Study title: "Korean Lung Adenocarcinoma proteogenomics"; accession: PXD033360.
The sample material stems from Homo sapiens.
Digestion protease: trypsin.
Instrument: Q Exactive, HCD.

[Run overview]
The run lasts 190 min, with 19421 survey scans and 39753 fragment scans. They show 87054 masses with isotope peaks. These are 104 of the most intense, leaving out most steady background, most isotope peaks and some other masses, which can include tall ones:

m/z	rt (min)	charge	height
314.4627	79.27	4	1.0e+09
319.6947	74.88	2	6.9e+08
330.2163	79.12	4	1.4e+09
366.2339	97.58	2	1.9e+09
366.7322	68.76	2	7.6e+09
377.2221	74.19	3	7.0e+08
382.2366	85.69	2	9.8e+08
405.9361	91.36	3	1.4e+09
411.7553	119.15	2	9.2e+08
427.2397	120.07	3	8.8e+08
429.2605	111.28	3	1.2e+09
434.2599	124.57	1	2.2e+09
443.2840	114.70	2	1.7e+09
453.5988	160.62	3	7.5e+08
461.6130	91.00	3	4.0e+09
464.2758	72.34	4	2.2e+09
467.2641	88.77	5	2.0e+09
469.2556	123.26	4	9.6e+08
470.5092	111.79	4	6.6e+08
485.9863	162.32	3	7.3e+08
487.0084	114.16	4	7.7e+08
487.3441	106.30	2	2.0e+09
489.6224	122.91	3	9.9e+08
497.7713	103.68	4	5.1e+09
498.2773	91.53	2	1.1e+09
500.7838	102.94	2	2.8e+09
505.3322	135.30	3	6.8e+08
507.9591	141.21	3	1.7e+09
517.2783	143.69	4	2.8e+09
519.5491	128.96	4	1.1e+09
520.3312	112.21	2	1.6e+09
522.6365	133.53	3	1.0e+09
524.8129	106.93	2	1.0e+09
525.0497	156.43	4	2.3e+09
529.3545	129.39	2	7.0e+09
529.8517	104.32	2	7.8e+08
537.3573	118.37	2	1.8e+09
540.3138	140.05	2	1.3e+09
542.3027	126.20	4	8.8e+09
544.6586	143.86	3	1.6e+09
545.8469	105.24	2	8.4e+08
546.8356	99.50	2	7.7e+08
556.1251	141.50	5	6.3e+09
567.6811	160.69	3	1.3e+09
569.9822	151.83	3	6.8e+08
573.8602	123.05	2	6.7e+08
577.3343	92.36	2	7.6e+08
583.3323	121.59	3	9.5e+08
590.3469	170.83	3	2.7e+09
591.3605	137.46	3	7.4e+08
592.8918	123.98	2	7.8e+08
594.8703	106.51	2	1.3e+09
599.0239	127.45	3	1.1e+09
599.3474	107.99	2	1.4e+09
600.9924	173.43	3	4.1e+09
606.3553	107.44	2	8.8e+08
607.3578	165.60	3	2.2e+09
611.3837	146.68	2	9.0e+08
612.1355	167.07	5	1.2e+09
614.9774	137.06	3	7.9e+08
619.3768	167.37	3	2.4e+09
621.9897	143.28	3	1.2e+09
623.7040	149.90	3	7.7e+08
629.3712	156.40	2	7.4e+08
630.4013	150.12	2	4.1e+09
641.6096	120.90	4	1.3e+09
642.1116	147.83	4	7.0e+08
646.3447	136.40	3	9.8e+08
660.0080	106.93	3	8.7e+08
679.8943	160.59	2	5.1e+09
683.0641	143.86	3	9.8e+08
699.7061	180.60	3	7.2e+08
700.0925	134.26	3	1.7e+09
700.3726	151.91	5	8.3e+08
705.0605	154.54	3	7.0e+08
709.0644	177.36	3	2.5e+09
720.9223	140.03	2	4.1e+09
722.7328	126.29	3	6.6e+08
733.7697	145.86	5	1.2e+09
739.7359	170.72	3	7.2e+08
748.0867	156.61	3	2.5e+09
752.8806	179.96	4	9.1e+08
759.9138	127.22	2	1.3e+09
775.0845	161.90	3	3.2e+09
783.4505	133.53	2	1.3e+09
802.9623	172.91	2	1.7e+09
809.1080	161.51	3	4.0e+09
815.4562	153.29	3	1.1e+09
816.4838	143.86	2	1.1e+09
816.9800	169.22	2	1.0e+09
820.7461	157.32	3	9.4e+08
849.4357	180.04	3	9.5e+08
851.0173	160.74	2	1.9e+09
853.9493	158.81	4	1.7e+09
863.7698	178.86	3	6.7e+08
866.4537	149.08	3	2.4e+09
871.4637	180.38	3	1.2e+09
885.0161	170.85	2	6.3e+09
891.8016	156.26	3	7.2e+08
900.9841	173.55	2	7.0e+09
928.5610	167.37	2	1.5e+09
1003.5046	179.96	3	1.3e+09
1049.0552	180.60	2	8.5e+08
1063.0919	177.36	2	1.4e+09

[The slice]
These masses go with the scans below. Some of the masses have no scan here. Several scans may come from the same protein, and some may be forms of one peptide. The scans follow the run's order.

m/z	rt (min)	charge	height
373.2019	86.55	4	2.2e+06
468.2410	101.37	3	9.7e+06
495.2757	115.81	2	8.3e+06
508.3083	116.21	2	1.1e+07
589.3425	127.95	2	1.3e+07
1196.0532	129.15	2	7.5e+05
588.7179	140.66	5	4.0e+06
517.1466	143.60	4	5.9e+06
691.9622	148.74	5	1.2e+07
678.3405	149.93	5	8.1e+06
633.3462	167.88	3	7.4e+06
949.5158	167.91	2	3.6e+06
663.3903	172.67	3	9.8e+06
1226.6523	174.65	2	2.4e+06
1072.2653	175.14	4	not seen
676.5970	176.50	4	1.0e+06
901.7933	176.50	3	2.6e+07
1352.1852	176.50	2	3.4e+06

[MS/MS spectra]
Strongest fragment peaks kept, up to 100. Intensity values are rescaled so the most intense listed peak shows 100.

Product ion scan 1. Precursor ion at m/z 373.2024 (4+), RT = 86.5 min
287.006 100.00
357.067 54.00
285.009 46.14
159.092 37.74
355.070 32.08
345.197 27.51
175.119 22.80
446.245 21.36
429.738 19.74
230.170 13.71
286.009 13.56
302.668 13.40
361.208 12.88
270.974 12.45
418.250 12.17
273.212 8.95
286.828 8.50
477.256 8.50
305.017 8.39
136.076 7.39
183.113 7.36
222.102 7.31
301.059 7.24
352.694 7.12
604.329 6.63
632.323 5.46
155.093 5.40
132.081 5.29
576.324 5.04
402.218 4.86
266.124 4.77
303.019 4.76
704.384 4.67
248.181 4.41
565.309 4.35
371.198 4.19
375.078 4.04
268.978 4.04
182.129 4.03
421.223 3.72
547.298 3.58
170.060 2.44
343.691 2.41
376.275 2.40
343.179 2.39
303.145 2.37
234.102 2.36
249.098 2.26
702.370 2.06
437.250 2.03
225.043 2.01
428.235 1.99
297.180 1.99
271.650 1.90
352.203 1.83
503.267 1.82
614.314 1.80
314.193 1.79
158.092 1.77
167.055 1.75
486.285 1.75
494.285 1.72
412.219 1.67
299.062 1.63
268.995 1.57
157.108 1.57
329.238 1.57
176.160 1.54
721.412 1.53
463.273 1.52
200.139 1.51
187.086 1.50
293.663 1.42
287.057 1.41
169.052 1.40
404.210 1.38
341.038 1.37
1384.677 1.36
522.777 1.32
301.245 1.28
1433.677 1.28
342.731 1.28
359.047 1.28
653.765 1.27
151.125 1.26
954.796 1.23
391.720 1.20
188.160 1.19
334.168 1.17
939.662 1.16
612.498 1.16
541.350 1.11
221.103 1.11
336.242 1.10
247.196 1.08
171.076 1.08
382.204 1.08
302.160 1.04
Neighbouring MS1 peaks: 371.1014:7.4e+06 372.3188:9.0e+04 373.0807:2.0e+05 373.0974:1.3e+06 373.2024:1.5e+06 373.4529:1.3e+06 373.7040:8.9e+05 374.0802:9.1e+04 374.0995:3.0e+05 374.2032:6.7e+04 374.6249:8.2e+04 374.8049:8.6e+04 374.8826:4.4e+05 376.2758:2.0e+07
Likeliest peptide: [TMT6plex]-DTWHQVYRR (confidence 0.98)
From: Dynamin-like GTPase OPA1, mitochondrial (OPA1, O60313)
Fragment annotation: {"136.076": "immonium Y", "157.108": "y1-H2O", "158.092": "y1-NH3", "159.092": "immonium W", "175.119": "y1", "230.170": "whole tag", "286.828": "y6+++", "297.180": "y4++", "314.193": "y2-NH3", "345.197": "b1", "352.694": "y5-NH3++", "361.208": "y5++", "418.250": "a2", "421.223": "y6-NH3++", "428.235": "b2-H2O", "429.738": "y6++", "446.245": "b2", "477.256": "y3-NH3", "494.285": "y3", "522.777": "y7++", "547.298": "int QVYR", "576.324": "y4-NH3", "604.329": "a3", "614.314": "b3-H2O", "632.323": "b3", "704.384": "y5-NH3", "721.412": "y5"}

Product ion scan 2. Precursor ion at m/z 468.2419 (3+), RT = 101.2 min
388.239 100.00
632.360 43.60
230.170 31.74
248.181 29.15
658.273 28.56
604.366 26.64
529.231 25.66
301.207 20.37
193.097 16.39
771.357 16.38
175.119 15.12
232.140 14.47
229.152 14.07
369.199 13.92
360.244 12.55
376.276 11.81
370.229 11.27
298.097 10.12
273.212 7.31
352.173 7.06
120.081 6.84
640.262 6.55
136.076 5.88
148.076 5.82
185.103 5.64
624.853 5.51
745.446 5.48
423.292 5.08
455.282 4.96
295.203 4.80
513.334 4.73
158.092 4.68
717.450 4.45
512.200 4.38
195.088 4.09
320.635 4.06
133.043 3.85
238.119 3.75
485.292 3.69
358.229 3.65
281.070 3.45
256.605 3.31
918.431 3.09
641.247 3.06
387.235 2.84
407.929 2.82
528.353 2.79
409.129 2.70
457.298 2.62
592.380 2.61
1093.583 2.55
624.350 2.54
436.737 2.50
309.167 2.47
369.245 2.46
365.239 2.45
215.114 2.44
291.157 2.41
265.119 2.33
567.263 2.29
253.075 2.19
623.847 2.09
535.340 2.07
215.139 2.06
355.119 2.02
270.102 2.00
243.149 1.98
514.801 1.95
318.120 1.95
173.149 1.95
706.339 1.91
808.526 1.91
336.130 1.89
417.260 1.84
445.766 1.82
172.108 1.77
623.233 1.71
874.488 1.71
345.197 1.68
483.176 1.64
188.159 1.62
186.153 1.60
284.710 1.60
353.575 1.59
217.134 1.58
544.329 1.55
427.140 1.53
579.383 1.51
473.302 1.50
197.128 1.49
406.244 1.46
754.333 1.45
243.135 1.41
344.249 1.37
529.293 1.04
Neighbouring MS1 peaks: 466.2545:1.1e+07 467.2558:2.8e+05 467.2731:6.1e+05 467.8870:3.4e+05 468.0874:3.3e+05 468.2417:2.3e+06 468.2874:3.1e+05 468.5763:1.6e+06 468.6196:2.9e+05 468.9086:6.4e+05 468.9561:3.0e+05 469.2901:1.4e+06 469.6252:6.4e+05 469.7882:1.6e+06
Likeliest peptide: [TMT6plex]-ASPFLEC[Carbamidomethyl]HGR (confidence 0.95)
From: Collagen alpha-3(IV) chain (COL4A3, Q01955)
Fragment annotation: {"120.081": "immonium F", "133.043": "immonium C(cam)", "158.092": "y1-NH3", "175.119": "y1", "185.103": "y3++", "195.088": "int HG", "215.114": "y2-NH3", "215.139": "int LE-CO", "230.170": "whole tag", "232.140": "y2", "243.135": "int LE", "256.605": "y4-NH3++", "265.119": "y4++", "270.102": "int C[Carbamidomethyl]H-CO", "273.212": "a1", "298.097": "int C[Carbamidomethyl]H", "301.207": "b1", "320.635": "y5-H2O++", "352.173": "y3-NH3", "355.119": "int C[Carbamidomethyl]HG", "360.244": "a2", "369.199": "y3", "370.229": "b2-H2O", "388.239": "b2", "409.129": "int EC[Carbamidomethyl]H-H2O", "427.140": "int EC[Carbamidomethyl]H", "457.298": "a3", "485.292": "b3", "512.200": "y4-NH3", "529.231": "y4", "604.366": "a4", "632.360": "b4", "640.262": "y5-H2O", "641.247": "y5-NH3", "658.273": "y5", "717.450": "a5", "745.446": "b5", "754.333": "y6-NH3", "771.357": "y6", "874.488": "b6", "918.431": "y7"}

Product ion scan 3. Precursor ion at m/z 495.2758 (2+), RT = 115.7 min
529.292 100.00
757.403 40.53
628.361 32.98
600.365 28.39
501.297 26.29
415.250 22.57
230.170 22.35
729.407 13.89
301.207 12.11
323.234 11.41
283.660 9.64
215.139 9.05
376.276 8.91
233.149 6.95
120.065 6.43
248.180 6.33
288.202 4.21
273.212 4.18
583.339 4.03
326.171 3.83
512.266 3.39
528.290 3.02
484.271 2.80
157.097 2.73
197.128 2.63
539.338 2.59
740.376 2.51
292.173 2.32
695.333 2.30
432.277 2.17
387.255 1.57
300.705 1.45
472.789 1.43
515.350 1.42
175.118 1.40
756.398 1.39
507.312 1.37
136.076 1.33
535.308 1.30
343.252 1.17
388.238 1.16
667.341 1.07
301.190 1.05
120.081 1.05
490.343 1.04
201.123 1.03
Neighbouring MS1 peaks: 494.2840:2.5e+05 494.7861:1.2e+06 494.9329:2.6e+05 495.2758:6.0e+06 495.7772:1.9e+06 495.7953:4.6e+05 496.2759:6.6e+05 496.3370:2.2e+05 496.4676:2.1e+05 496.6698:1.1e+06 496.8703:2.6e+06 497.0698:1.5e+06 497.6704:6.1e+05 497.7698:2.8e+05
Likeliest peptide: [TMT6plex]-ANNVELT (confidence 0.99)
From: UPF0696 protein C11orf68 (C11orf68, Q9H3H3)
Fragment annotation: {"120.065": "y1", "215.139": "y2-H2O", "230.170": "whole tag", "233.149": "y2", "273.212": "a1", "301.207": "b1", "387.255": "a2", "415.250": "b2", "501.297": "a3", "512.266": "b3-NH3", "529.292": "b3", "600.365": "a4", "628.361": "b4", "729.407": "a5", "740.376": "b5-NH3", "757.403": "b5"}

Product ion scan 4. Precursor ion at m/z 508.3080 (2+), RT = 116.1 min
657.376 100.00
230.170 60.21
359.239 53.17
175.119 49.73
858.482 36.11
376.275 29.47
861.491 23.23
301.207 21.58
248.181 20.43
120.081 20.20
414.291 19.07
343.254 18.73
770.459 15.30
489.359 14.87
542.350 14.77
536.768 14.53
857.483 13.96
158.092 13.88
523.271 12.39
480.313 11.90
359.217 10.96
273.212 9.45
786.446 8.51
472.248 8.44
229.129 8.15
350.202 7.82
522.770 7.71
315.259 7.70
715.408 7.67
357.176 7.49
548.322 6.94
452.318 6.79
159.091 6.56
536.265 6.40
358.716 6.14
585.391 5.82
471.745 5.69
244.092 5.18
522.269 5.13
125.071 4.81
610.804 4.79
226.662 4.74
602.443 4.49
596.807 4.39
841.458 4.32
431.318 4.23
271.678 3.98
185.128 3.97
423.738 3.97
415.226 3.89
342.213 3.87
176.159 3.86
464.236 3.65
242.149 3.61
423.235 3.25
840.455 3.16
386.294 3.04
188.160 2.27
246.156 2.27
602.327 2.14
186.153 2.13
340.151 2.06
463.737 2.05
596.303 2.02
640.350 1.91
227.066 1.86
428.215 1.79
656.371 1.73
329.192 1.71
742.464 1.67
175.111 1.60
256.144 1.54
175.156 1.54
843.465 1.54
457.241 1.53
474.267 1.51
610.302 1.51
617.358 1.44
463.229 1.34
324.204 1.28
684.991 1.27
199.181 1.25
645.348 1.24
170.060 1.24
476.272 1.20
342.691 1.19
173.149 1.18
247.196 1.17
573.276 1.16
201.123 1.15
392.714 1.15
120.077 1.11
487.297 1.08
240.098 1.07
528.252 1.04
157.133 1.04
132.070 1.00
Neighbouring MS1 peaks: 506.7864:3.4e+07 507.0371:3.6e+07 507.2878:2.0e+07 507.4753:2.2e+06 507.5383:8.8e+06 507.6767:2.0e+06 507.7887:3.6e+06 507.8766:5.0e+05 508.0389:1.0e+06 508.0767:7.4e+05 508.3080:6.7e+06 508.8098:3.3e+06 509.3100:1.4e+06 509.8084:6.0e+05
Likeliest peptide: [TMT6plex]-ALQDLAR (confidence 0.98)
From: Uncharacterized protein KIAA2013 (KIAA2013, Q8IYS2)
Fragment annotation: {"158.092": "y1-NH3", "175.119": "y1", "229.129": "y2-NH3", "230.170": "whole tag", "246.156": "y2", "273.212": "a1", "301.207": "b1", "342.213": "y3-NH3", "357.176": "int LQD", "359.239": "y3", "386.294": "a2", "414.291": "b2", "428.215": "int QDLA", "457.241": "y4-NH3", "474.267": "y4", "542.350": "b3", "602.327": "y5", "640.350": "b4-NH3", "657.376": "b4", "715.408": "y6", "742.464": "a5", "770.459": "b5"}

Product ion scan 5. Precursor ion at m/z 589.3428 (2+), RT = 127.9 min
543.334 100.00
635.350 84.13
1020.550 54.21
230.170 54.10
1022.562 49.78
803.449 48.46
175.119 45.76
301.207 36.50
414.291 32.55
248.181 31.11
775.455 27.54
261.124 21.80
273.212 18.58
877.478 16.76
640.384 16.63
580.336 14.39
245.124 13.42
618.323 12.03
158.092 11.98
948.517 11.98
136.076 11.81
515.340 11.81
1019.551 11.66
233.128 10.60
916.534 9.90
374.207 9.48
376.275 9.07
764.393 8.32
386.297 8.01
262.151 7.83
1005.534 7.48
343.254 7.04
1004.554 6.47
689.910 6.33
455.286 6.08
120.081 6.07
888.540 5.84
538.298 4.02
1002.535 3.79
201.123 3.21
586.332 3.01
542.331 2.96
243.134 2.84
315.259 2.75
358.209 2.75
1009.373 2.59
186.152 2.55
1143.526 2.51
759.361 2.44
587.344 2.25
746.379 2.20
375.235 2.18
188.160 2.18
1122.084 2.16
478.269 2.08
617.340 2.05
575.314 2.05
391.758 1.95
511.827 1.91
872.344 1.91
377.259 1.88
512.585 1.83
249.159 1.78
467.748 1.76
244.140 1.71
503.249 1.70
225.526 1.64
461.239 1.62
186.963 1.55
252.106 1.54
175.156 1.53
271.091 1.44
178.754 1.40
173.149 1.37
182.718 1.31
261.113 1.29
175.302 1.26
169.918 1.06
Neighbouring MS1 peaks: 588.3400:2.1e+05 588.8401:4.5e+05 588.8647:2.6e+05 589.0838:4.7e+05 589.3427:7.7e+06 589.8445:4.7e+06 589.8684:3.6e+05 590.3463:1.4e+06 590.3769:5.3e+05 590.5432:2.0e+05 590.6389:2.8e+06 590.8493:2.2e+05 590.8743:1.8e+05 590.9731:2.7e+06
Likeliest peptide: [TMT6plex]-ALEPYISR (confidence 0.99)
From: Collagen alpha-3(IV) chain (COL4A3, Q01955)
Fragment annotation: {"136.076": "immonium Y", "158.092": "y1-NH3", "175.119": "y1", "201.123": "int IS", "230.170": "whole tag", "233.128": "int PY-CO", "243.134": "int LE", "244.140": "y2-H2O", "245.124": "y2-NH3", "261.124": "int PY", "262.151": "y2", "273.212": "a1", "301.207": "b1", "358.209": "y3-NH3", "374.207": "int PYI", "375.235": "y3", "386.297": "a2", "414.291": "b2", "461.239": "int PYIS", "503.249": "int LEPY", "515.340": "a3", "538.298": "y4", "543.334": "b3", "580.336": "precursor-H2O++", "617.340": "y5-H2O", "618.323": "y5-NH3", "635.350": "y5", "640.384": "b4", "746.379": "y6-H2O", "764.393": "y6", "775.455": "a5", "803.449": "b5", "877.478": "y7", "888.540": "a6", "916.534": "b6"}

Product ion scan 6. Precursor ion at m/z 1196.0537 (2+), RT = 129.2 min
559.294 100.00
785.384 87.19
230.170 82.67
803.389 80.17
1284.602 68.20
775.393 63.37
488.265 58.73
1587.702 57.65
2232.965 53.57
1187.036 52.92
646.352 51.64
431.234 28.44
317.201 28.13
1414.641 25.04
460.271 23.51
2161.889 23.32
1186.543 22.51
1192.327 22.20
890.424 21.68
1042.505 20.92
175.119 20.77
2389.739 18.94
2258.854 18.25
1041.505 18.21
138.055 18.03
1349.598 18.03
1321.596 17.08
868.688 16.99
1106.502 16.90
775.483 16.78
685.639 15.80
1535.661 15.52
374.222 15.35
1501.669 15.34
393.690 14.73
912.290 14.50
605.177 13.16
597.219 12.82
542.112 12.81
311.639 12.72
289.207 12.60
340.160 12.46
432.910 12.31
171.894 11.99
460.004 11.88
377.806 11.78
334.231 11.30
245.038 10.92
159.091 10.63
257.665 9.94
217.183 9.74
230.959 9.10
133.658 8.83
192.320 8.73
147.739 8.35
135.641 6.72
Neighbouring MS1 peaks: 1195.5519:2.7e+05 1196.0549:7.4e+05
Likeliest peptide: [TMT6plex]-SGNWESSEGWGAQPEGAGAQR picked at isotope +1 (confidence 0.99)
From: Sorting nexin-9 (SNX9, Q9Y5X1)
Fragment annotation: {"159.091": "immonium W", "175.119": "y1", "230.170": "whole tag", "289.207": "a1", "317.201": "b1", "374.222": "b2", "431.234": "y4", "460.271": "a3", "488.265": "b3", "559.294": "y6", "775.393": "a5", "785.384": "y8", "803.389": "b5", "890.424": "b6", "1041.505": "y11", "1042.505": "y11 M+1", "1106.502": "b8", "1186.543": "precursor-H2O++", "1187.036": "precursor-NH3++", "1284.602": "y13", "1321.596": "a10", "1349.598": "b10", "1587.702": "y16"}

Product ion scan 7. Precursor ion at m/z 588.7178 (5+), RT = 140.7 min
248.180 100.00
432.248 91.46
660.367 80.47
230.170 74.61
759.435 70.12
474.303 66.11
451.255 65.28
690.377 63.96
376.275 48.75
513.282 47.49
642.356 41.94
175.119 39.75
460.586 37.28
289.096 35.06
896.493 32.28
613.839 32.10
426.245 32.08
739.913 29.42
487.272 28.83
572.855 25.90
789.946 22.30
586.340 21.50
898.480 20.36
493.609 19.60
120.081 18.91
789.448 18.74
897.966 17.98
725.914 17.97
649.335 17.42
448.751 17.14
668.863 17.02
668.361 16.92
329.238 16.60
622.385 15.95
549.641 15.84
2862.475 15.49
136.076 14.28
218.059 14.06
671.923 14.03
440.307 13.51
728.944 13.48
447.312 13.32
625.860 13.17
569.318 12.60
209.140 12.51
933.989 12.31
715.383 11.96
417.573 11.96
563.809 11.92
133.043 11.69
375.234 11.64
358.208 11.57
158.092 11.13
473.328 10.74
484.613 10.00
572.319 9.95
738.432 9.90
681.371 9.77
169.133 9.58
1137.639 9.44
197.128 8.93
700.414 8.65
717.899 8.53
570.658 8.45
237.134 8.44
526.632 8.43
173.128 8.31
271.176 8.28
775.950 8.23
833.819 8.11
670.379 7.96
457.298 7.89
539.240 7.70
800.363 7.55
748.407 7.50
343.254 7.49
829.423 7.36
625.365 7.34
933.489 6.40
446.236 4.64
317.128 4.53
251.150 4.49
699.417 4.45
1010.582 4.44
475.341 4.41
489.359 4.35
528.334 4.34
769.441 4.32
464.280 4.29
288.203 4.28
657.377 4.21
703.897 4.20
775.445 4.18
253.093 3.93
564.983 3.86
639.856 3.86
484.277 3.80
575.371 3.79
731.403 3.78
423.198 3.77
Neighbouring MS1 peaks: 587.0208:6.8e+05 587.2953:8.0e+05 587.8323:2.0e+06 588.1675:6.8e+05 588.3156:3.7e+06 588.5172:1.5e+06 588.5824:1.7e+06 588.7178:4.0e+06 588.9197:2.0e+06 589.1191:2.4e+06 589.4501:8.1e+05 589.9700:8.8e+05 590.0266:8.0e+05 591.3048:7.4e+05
Likeliest peptide: [TMT6plex]-VQAERPDTM[Oxidation]LGVVC[Carbamidomethyl]GALHVADVSLR picked at isotope +1 (confidence 0.99)
From: Acetyl-CoA carboxylase 1 (ACACA, Q13085)
Fragment annotation: {"133.043": "immonium C(cam)", "158.092": "y1-NH3", "175.119": "y1", "230.170": "whole tag", "271.176": "y2-NH3", "288.203": "y2", "289.096": "int C[Carbamidomethyl]GA", "317.128": "int VC[Carbamidomethyl]G", "329.238": "b1", "358.208": "y3-NH3", "375.234": "y3", "423.198": "int HVAD", "448.751": "y8++", "457.298": "b2", "474.303": "y4", "513.282": "b7++", "528.334": "b3", "563.809": "b8++", "569.318": "y11++", "642.356": "y6-H2O", "649.335": "y12++", "657.377": "b4", "660.367": "y6", "748.407": "y14++", "759.435": "y7", "896.493": "y8", "897.966": "y17-H2O++", "1137.639": "y11"}

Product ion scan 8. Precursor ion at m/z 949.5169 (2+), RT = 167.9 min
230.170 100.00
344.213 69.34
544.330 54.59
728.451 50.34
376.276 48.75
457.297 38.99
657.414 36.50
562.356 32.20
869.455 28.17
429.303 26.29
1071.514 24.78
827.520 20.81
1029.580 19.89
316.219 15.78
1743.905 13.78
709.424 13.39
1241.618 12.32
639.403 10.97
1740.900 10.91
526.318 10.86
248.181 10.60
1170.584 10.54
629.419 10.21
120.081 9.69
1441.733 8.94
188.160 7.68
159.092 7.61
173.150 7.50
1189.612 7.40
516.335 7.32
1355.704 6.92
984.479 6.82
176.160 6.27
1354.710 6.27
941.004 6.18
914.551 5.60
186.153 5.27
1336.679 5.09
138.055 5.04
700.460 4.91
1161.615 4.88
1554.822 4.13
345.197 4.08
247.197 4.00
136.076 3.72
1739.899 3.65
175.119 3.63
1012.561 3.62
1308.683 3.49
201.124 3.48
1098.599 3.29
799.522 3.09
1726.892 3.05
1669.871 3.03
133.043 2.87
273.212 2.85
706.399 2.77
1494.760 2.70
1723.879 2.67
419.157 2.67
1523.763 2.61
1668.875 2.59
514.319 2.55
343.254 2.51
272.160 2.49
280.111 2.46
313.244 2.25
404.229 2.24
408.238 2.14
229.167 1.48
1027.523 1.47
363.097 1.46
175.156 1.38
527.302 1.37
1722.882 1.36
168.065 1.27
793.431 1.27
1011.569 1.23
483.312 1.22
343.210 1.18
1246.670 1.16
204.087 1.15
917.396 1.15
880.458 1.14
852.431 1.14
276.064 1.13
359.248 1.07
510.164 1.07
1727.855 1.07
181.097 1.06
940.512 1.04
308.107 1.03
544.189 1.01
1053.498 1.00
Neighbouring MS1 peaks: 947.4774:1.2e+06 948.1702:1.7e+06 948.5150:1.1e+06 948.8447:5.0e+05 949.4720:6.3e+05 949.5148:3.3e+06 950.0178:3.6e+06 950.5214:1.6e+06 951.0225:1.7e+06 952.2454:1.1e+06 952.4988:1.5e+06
Likeliest peptide: [TMT6plex]-NLSLAVSDC[Carbamidomethyl]FWK[TMT6plex] (confidence 0.99)
From: Dynamin-like GTPase OPA1, mitochondrial (OPA1, O60313)
Fragment annotation: {"120.081": "immonium F", "133.043": "immonium C(cam)", "159.092": "immonium W", "201.124": "int LS", "230.170": "whole tag", "272.160": "int SLA", "276.064": "int DC[Carbamidomethyl]", "280.111": "int C[Carbamidomethyl]F-CO", "308.107": "int C[Carbamidomethyl]F", "316.219": "a1", "344.213": "b1", "359.248": "y1-NH3", "363.097": "int SDC[Carbamidomethyl]", "376.276": "y1", "429.303": "a2", "457.297": "b2", "510.164": "int SDC[Carbamidomethyl]F", "516.335": "a3", "526.318": "b3-H2O", "527.302": "b3-NH3", "544.330": "b3", "562.356": "y2", "629.419": "a4", "639.403": "b4-H2O", "657.414": "b4", "700.460": "a5", "709.424": "y3", "728.451": "b5", "799.522": "a6", "827.520": "b6", "852.431": "y4-NH3", "869.455": "y4", "914.551": "b7", "940.512": "precursor-H2O++", "941.004": "precursor-NH3++", "984.479": "y5", "1011.569": "b8-H2O", "1012.561": "b8-NH3", "1029.580": "b8", "1053.498": "y6-H2O", "1071.514": "y6", "1161.615": "a9", "1170.584": "y7", "1189.612": "b9", "1241.618": "y8", "1308.683": "a10", "1336.679": "b10", "1354.710": "y9", "1355.704": "y9 M+1", "1441.733": "y10", "1554.822": "y11"}

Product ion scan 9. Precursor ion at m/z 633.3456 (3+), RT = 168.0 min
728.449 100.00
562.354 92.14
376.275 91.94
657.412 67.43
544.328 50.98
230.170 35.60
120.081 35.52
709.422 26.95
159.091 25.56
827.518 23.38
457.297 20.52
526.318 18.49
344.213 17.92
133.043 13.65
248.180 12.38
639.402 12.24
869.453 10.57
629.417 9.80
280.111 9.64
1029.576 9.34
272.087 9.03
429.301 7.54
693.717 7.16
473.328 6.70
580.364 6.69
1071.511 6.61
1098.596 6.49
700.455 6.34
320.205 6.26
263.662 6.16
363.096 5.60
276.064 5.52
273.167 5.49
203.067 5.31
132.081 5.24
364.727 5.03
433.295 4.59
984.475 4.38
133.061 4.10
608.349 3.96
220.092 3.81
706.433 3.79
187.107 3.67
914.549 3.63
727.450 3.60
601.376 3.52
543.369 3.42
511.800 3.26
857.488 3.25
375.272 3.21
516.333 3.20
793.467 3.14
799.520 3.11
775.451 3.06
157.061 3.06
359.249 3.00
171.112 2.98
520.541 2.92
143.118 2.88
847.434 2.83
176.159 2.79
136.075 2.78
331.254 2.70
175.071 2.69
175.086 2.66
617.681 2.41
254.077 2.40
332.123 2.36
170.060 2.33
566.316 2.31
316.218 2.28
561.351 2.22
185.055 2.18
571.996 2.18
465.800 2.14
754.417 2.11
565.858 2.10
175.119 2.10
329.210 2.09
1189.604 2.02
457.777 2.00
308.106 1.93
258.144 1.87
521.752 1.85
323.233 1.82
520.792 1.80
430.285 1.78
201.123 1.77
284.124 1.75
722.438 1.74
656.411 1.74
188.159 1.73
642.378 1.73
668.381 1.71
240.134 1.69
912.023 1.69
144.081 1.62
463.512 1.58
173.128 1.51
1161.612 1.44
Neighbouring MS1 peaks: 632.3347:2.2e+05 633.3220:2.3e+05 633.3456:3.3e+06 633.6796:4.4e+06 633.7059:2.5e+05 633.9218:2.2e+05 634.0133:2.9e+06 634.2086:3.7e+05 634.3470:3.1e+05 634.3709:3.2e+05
Same neutral mass as scan 8, in a different charge state and at about the same time. The peaks in common include that scan's b8, b9, y1, y2, y3, y4, y5 and y6.
Likeliest peptide: [TMT6plex]-NLSLAVSDC[Carbamidomethyl]FWK[TMT6plex] (confidence 0.99)
From: Dynamin-like GTPase OPA1, mitochondrial (OPA1, O60313)
Fragment annotation: {"120.081": "immonium F", "133.043": "immonium C(cam)", "143.118": "int AV-CO", "159.091": "immonium W", "171.112": "int AV", "173.128": "int LS-CO", "175.071": "int SD-CO", "185.055": "int SD-H2O", "187.107": "int VS", "201.123": "int LS", "203.067": "int SD", "230.170": "whole tag", "240.134": "int AVS-H2O", "258.144": "int AVS", "273.167": "y2-NH3++", "276.064": "int DC[Carbamidomethyl]", "280.111": "int C[Carbamidomethyl]F-CO", "308.106": "int C[Carbamidomethyl]F", "316.218": "a1", "344.213": "b1", "359.249": "y1-NH3", "363.096": "int SDC[Carbamidomethyl]", "376.275": "y1", "429.301": "a2", "457.297": "b2", "516.333": "a3", "526.318": "b3-H2O", "544.328": "b3", "562.354": "y2", "629.417": "a4", "639.402": "b4-H2O", "657.412": "b4", "700.455": "a5", "709.422": "y3", "728.449": "b5", "799.520": "a6", "827.518": "b6", "869.453": "y4", "914.549": "b7", "984.475": "y5", "1029.576": "b8", "1071.511": "y6", "1161.612": "a9", "1189.604": "b9"}

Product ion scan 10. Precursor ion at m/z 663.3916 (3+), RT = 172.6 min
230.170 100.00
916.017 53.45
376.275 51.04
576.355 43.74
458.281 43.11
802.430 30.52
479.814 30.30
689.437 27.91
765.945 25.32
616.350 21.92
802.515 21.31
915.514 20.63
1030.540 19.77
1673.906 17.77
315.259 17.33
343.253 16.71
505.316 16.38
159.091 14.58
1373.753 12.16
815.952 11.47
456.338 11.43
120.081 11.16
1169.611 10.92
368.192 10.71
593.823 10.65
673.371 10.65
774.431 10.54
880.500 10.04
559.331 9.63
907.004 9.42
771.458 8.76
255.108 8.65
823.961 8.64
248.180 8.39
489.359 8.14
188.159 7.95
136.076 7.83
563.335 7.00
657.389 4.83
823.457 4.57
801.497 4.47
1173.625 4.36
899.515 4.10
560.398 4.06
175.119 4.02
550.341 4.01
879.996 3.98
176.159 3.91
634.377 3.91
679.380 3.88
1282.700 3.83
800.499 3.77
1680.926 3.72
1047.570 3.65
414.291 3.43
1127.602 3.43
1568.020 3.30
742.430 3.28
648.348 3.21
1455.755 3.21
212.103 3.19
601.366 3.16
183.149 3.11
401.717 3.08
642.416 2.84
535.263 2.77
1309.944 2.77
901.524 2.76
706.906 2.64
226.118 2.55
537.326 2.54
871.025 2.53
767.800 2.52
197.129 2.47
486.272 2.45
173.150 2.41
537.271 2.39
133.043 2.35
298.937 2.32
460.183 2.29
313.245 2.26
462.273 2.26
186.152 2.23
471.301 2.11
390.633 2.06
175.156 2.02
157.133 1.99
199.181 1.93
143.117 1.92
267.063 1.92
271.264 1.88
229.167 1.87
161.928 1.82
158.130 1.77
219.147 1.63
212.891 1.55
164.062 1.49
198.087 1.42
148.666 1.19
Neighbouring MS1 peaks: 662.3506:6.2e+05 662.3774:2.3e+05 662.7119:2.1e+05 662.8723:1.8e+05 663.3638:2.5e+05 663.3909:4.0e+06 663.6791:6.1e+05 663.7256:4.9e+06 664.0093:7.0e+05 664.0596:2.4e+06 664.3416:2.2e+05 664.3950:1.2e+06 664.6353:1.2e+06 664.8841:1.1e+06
Likeliest peptide: [TMT6plex]-IDTGWLDRLIAEK[TMT6plex] (confidence 0.99)
From: Acetyl-CoA carboxylase 1 (ACACA, Q13085)
Fragment annotation: {"159.091": "immonium W", "230.170": "whole tag", "315.259": "a1", "343.253": "b1", "376.275": "y1", "458.281": "b2", "460.183": "int DTGW", "471.301": "y6-NH3++", "479.814": "y6++", "505.316": "y2", "537.326": "y7++", "559.331": "b3", "576.355": "y3", "593.823": "b8++", "616.350": "b4", "657.389": "precursor-H2O+++", "689.437": "y4", "706.906": "b10++", "742.430": "b11++", "765.945": "y11++", "774.431": "a5", "802.430": "b5", "802.515": "y5", "823.457": "y12++", "823.961": "y12++ M+1", "915.514": "b6", "1030.540": "b7", "1169.611": "b8-NH3", "1282.700": "b9-NH3"}

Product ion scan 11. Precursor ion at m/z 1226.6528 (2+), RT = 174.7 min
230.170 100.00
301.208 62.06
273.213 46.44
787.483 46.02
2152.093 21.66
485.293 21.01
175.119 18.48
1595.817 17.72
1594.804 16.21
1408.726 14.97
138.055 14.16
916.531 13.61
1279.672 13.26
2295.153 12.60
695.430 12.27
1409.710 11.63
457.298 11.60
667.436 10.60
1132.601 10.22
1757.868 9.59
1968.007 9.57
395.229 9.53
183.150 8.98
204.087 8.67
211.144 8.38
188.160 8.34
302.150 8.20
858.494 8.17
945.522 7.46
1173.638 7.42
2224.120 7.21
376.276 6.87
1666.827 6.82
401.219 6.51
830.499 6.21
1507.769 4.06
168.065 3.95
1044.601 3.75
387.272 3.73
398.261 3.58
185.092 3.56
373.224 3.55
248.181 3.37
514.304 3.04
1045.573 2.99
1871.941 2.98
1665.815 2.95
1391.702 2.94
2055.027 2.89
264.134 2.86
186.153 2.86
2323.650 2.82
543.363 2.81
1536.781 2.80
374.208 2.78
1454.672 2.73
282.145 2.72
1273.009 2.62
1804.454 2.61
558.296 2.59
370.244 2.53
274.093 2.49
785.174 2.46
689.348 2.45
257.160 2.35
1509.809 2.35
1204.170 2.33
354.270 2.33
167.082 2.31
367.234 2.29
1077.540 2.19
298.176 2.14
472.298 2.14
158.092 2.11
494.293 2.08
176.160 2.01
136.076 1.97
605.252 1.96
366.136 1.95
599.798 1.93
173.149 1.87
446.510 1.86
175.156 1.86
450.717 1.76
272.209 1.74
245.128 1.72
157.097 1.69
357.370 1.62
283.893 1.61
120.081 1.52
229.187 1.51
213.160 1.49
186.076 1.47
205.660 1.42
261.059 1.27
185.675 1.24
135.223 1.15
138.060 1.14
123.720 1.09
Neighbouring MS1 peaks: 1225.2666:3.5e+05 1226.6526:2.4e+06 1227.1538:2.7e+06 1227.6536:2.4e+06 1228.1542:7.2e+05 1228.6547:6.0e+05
Likeliest peptide: [TMT6plex]-APSPLYSVEFSEEPFGVIVR (confidence 0.99)
From: Lysosomal alpha-glucosidase (GAA, P10253)
Fragment annotation: {"120.081": "immonium F", "136.076": "immonium Y", "157.097": "int GV", "158.092": "y1-NH3", "167.082": "int PS-H2O", "175.119": "y1", "183.150": "int PL-CO", "185.092": "int PS", "211.144": "int PL", "213.160": "int VI", "230.170": "whole tag", "245.128": "int PF", "257.160": "y2-NH3", "264.134": "int PSP-H2O", "273.213": "a1", "282.145": "int PSP", "298.176": "int SPL", "301.208": "b1", "302.150": "int PFG", "370.244": "y3-NH3", "374.208": "int PLY", "387.272": "y3", "395.229": "int PSPL", "398.261": "b2", "401.219": "int PFGV", "457.298": "a3", "485.293": "b3", "514.304": "int PFGVI", "543.363": "y5", "558.296": "y10-NH3++", "667.436": "a5", "689.348": "int PLYSVE", "695.430": "b5", "787.483": "y7", "830.499": "a6", "858.494": "b6", "916.531": "y8", "945.522": "b7", "1044.601": "b8", "1045.573": "y9", "1132.601": "y10", "1173.638": "b9", "1279.672": "y11", "1391.702": "y12-NH3", "1408.726": "y12", "1507.769": "y13", "1536.781": "b12", "1594.804": "y14", "1595.817": "y14 M+1", "1665.815": "b13", "1757.868": "y15", "1968.007": "y17", "2055.027": "y18", "2152.093": "y19"}

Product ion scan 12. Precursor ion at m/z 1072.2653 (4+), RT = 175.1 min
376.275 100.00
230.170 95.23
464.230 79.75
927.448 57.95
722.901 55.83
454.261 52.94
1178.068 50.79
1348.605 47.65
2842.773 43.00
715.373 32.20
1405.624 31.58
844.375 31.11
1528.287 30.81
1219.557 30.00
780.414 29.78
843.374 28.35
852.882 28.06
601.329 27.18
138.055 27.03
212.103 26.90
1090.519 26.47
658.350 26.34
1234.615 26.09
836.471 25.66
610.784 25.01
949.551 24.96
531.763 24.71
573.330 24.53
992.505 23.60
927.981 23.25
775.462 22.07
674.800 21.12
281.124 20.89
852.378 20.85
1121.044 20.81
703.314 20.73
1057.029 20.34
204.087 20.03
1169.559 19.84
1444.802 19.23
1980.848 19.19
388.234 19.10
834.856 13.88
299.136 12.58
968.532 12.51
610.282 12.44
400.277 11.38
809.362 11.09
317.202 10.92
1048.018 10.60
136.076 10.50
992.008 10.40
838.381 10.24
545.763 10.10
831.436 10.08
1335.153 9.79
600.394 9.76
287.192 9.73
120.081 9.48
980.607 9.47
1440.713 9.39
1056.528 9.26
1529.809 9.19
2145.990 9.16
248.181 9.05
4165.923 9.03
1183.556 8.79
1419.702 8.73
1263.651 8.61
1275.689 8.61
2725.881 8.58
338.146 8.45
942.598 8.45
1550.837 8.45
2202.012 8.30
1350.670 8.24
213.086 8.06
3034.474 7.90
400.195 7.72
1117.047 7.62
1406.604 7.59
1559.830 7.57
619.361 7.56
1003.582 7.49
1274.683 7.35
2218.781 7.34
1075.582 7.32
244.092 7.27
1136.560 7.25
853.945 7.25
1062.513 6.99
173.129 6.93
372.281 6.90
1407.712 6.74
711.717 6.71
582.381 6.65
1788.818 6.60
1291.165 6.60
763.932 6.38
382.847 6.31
Likeliest peptide: [TMT6plex]-SHFGGPDYEEGPNSLINEEEFFDAVEAALDRQDK[TMT6plex] picked at isotope +2 (confidence 0.65) or [TMT6plex]-SHFGGPDYEEGPN[Deamidated]SLINEEEFFDAVEAALDRQDK[TMT6plex] picked at isotope +1 (confidence 0.30)
The 1 Da shift has two readings: isotope or deamidation.
From: Ceramide transfer protein (CERT1, Q9Y5P4)
Fragment annotation (best match): {"120.081": "immonium F", "136.076": "immonium Y", "212.103": "int PN", "213.086": "int PD", "230.170": "whole tag", "244.092": "int NE", "281.124": "int PNS-H2O", "299.136": "int PNS", "317.202": "b1", "376.275": "y1", "388.234": "y4++", "400.195": "int DRQ", "454.261": "b2", "464.230": "b7++", "545.763": "b8++", "573.330": "y8++", "601.329": "b3", "610.282": "b9++", "610.784": "b9++ M+1", "619.361": "y3", "658.350": "b4", "674.800": "b10++", "703.314": "b11++", "715.373": "b5", "722.901": "y11++", "775.462": "y4", "780.414": "y12++", "843.374": "b14-H2O++", "852.378": "b14++", "852.882": "b14++ M+1", "853.945": "y13++", "927.448": "b7", "992.008": "y15++", "992.505": "y15++ M+1", "1003.582": "y6", "1048.018": "y16-NH3++", "1056.528": "y16++", "1057.029": "y16++ M+1", "1090.519": "b8", "1121.044": "y17++", "1169.559": "y18-NH3++", "1178.068": "y18++", "1219.557": "b9", "1234.615": "y19++", "1274.683": "y9", "1275.689": "y9 M+1", "1291.165": "y20++", "1348.605": "b10", "1405.624": "b11", "1444.802": "y11", "1559.830": "y12"}

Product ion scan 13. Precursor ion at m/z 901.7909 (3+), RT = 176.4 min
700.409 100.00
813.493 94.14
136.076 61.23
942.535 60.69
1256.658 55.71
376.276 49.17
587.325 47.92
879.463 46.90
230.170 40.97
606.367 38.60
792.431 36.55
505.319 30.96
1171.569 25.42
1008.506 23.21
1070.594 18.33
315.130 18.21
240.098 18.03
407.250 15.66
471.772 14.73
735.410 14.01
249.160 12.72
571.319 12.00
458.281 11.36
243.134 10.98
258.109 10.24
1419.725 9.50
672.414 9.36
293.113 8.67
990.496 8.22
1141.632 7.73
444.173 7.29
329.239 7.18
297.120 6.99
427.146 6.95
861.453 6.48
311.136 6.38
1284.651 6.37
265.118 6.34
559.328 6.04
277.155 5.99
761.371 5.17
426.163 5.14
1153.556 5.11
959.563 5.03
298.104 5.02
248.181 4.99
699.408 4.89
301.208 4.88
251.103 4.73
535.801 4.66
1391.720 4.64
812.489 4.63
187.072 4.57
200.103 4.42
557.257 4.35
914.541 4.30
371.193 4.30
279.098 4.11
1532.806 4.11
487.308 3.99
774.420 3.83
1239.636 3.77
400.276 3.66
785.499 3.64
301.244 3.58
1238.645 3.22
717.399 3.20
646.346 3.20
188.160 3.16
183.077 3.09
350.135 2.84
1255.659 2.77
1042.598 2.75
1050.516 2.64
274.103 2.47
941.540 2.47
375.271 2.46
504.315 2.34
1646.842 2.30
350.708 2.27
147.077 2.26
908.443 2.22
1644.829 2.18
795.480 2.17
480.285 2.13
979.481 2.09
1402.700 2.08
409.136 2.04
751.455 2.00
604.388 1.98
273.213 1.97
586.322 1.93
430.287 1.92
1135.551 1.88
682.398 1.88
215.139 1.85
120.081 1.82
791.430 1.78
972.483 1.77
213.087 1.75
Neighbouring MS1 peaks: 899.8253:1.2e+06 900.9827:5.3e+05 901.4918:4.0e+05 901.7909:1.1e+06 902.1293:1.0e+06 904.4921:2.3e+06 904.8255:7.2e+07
Likeliest peptide: [TMT6plex]-VEEILEQADYLYESGETEK[TMT6plex] (confidence 0.99)
From: Regulator of microtubule dynamics protein 1 (RMDN1, Q96DB5)
Fragment annotation: {"136.076": "immonium Y", "187.072": "int AD", "200.103": "int QA", "215.139": "int EI-CO", "230.170": "whole tag", "240.098": "int EQ-H2O", "243.134": "int EI", "249.160": "int YL-CO", "251.103": "int DY-CO", "258.109": "int EQ", "265.118": "int YE-CO", "274.103": "int ESG", "277.155": "int YL", "279.098": "int DY", "293.113": "int YE", "301.244": "a1", "315.130": "int QAD", "329.239": "b1", "350.135": "int ADY", "371.193": "int LEQ", "376.276": "y1", "430.287": "a2", "444.173": "int EQAD", "458.281": "b2", "487.308": "y2-H2O", "505.319": "y2", "559.328": "a3", "587.325": "b3", "606.367": "y3", "672.414": "a4", "682.398": "b4-H2O", "700.409": "b4", "717.399": "y4-H2O", "735.410": "y4", "774.420": "y5-H2O", "785.499": "a5", "792.431": "y5", "795.480": "b5-H2O", "813.493": "b5", "861.453": "y6-H2O", "879.463": "y6", "914.541": "a6", "942.535": "b6", "990.496": "y7-H2O", "1008.506": "y7", "1042.598": "a7", "1050.516": "y16-NH3++", "1070.594": "b7", "1141.632": "b8", "1153.556": "y8-H2O", "1171.569": "y8", "1238.645": "b9-H2O", "1239.636": "b9-NH3", "1256.658": "b9", "1284.651": "y9", "1391.720": "a10", "1402.700": "b10-NH3", "1419.725": "b10", "1532.806": "b11"}
Looks chimeric with: [TMT6plex]-AVMDDFAAFVEK[TMT6plex]/2 at m/z 900.99, with b2 400.276, y3 604.388, b4 646.346, y4 751.455, b5 761.371, b6 908.443, b7 979.481

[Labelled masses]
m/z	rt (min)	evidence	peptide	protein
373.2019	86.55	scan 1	[TMT6plex]-DTWHQVYRR	OPA1
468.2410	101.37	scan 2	[TMT6plex]-ASPFLEC[Carbamidomethyl]HGR	COL4A3
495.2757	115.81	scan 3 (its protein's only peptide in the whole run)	[TMT6plex]-ANNVELT	C11orf68 (rests on one peptide)
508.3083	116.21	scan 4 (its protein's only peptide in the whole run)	[TMT6plex]-ALQDLAR	KIAA2013 (rests on one peptide)
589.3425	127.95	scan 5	[TMT6plex]-ALEPYISR	COL4A3
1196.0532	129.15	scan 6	[TMT6plex]-SGNWESSEGWGAQPEGAGAQR picked at isotope +1	SNX9
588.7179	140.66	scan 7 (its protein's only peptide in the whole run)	[TMT6plex]-VQAERPDTM[Oxidation]LGVVC[Carbamidomethyl]GALHVADVSLR picked at isotope +1	ACACA (rests on one peptide)
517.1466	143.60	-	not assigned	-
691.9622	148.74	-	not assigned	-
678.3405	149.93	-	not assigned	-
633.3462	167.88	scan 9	[TMT6plex]-NLSLAVSDC[Carbamidomethyl]FWK[TMT6plex]	OPA1
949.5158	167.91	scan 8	[TMT6plex]-NLSLAVSDC[Carbamidomethyl]FWK[TMT6plex]	OPA1
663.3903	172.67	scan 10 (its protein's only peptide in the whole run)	[TMT6plex]-IDTGWLDRLIAEK[TMT6plex]	ACACA (rests on one peptide)
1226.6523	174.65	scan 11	[TMT6plex]-APSPLYSVEFSEEPFGVIVR	GAA
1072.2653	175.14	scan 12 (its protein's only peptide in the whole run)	[TMT6plex]-SHFGGPDYEEGPNSLINEEEFFDAVEAALDRQDK[TMT6plex] picked at isotope +2 (uncertain)	CERT1 (rests on one peptide)
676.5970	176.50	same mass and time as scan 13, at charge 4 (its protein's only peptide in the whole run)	[TMT6plex]-VEEILEQADYLYESGETEK[TMT6plex]	RMDN1 (rests on one peptide)
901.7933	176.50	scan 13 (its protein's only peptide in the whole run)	[TMT6plex]-VEEILEQADYLYESGETEK[TMT6plex]	RMDN1 (rests on one peptide)
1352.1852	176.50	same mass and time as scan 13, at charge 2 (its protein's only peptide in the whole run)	[TMT6plex]-VEEILEQADYLYESGETEK[TMT6plex]	RMDN1 (rests on one peptide)

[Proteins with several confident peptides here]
- Scans 1, 8 and 9: 2 peptides of Dynamin-like GTPase OPA1, mitochondrial (OPA1, O60313). These scans cover residues 543-554 and 835-843 of its 960 residues.
- Scans 2 and 5: 2 peptides of Collagen alpha-3(IV) chain (COL4A3, Q01955). These scans cover residues 1540-1547 and 1610-1619 of its 1670 residues.
- Scans 7 and 10: 2 peptides of Acetyl-CoA carboxylase 1 (ACACA, Q13085). These scans cover residues 608-645 of its 2346 residues.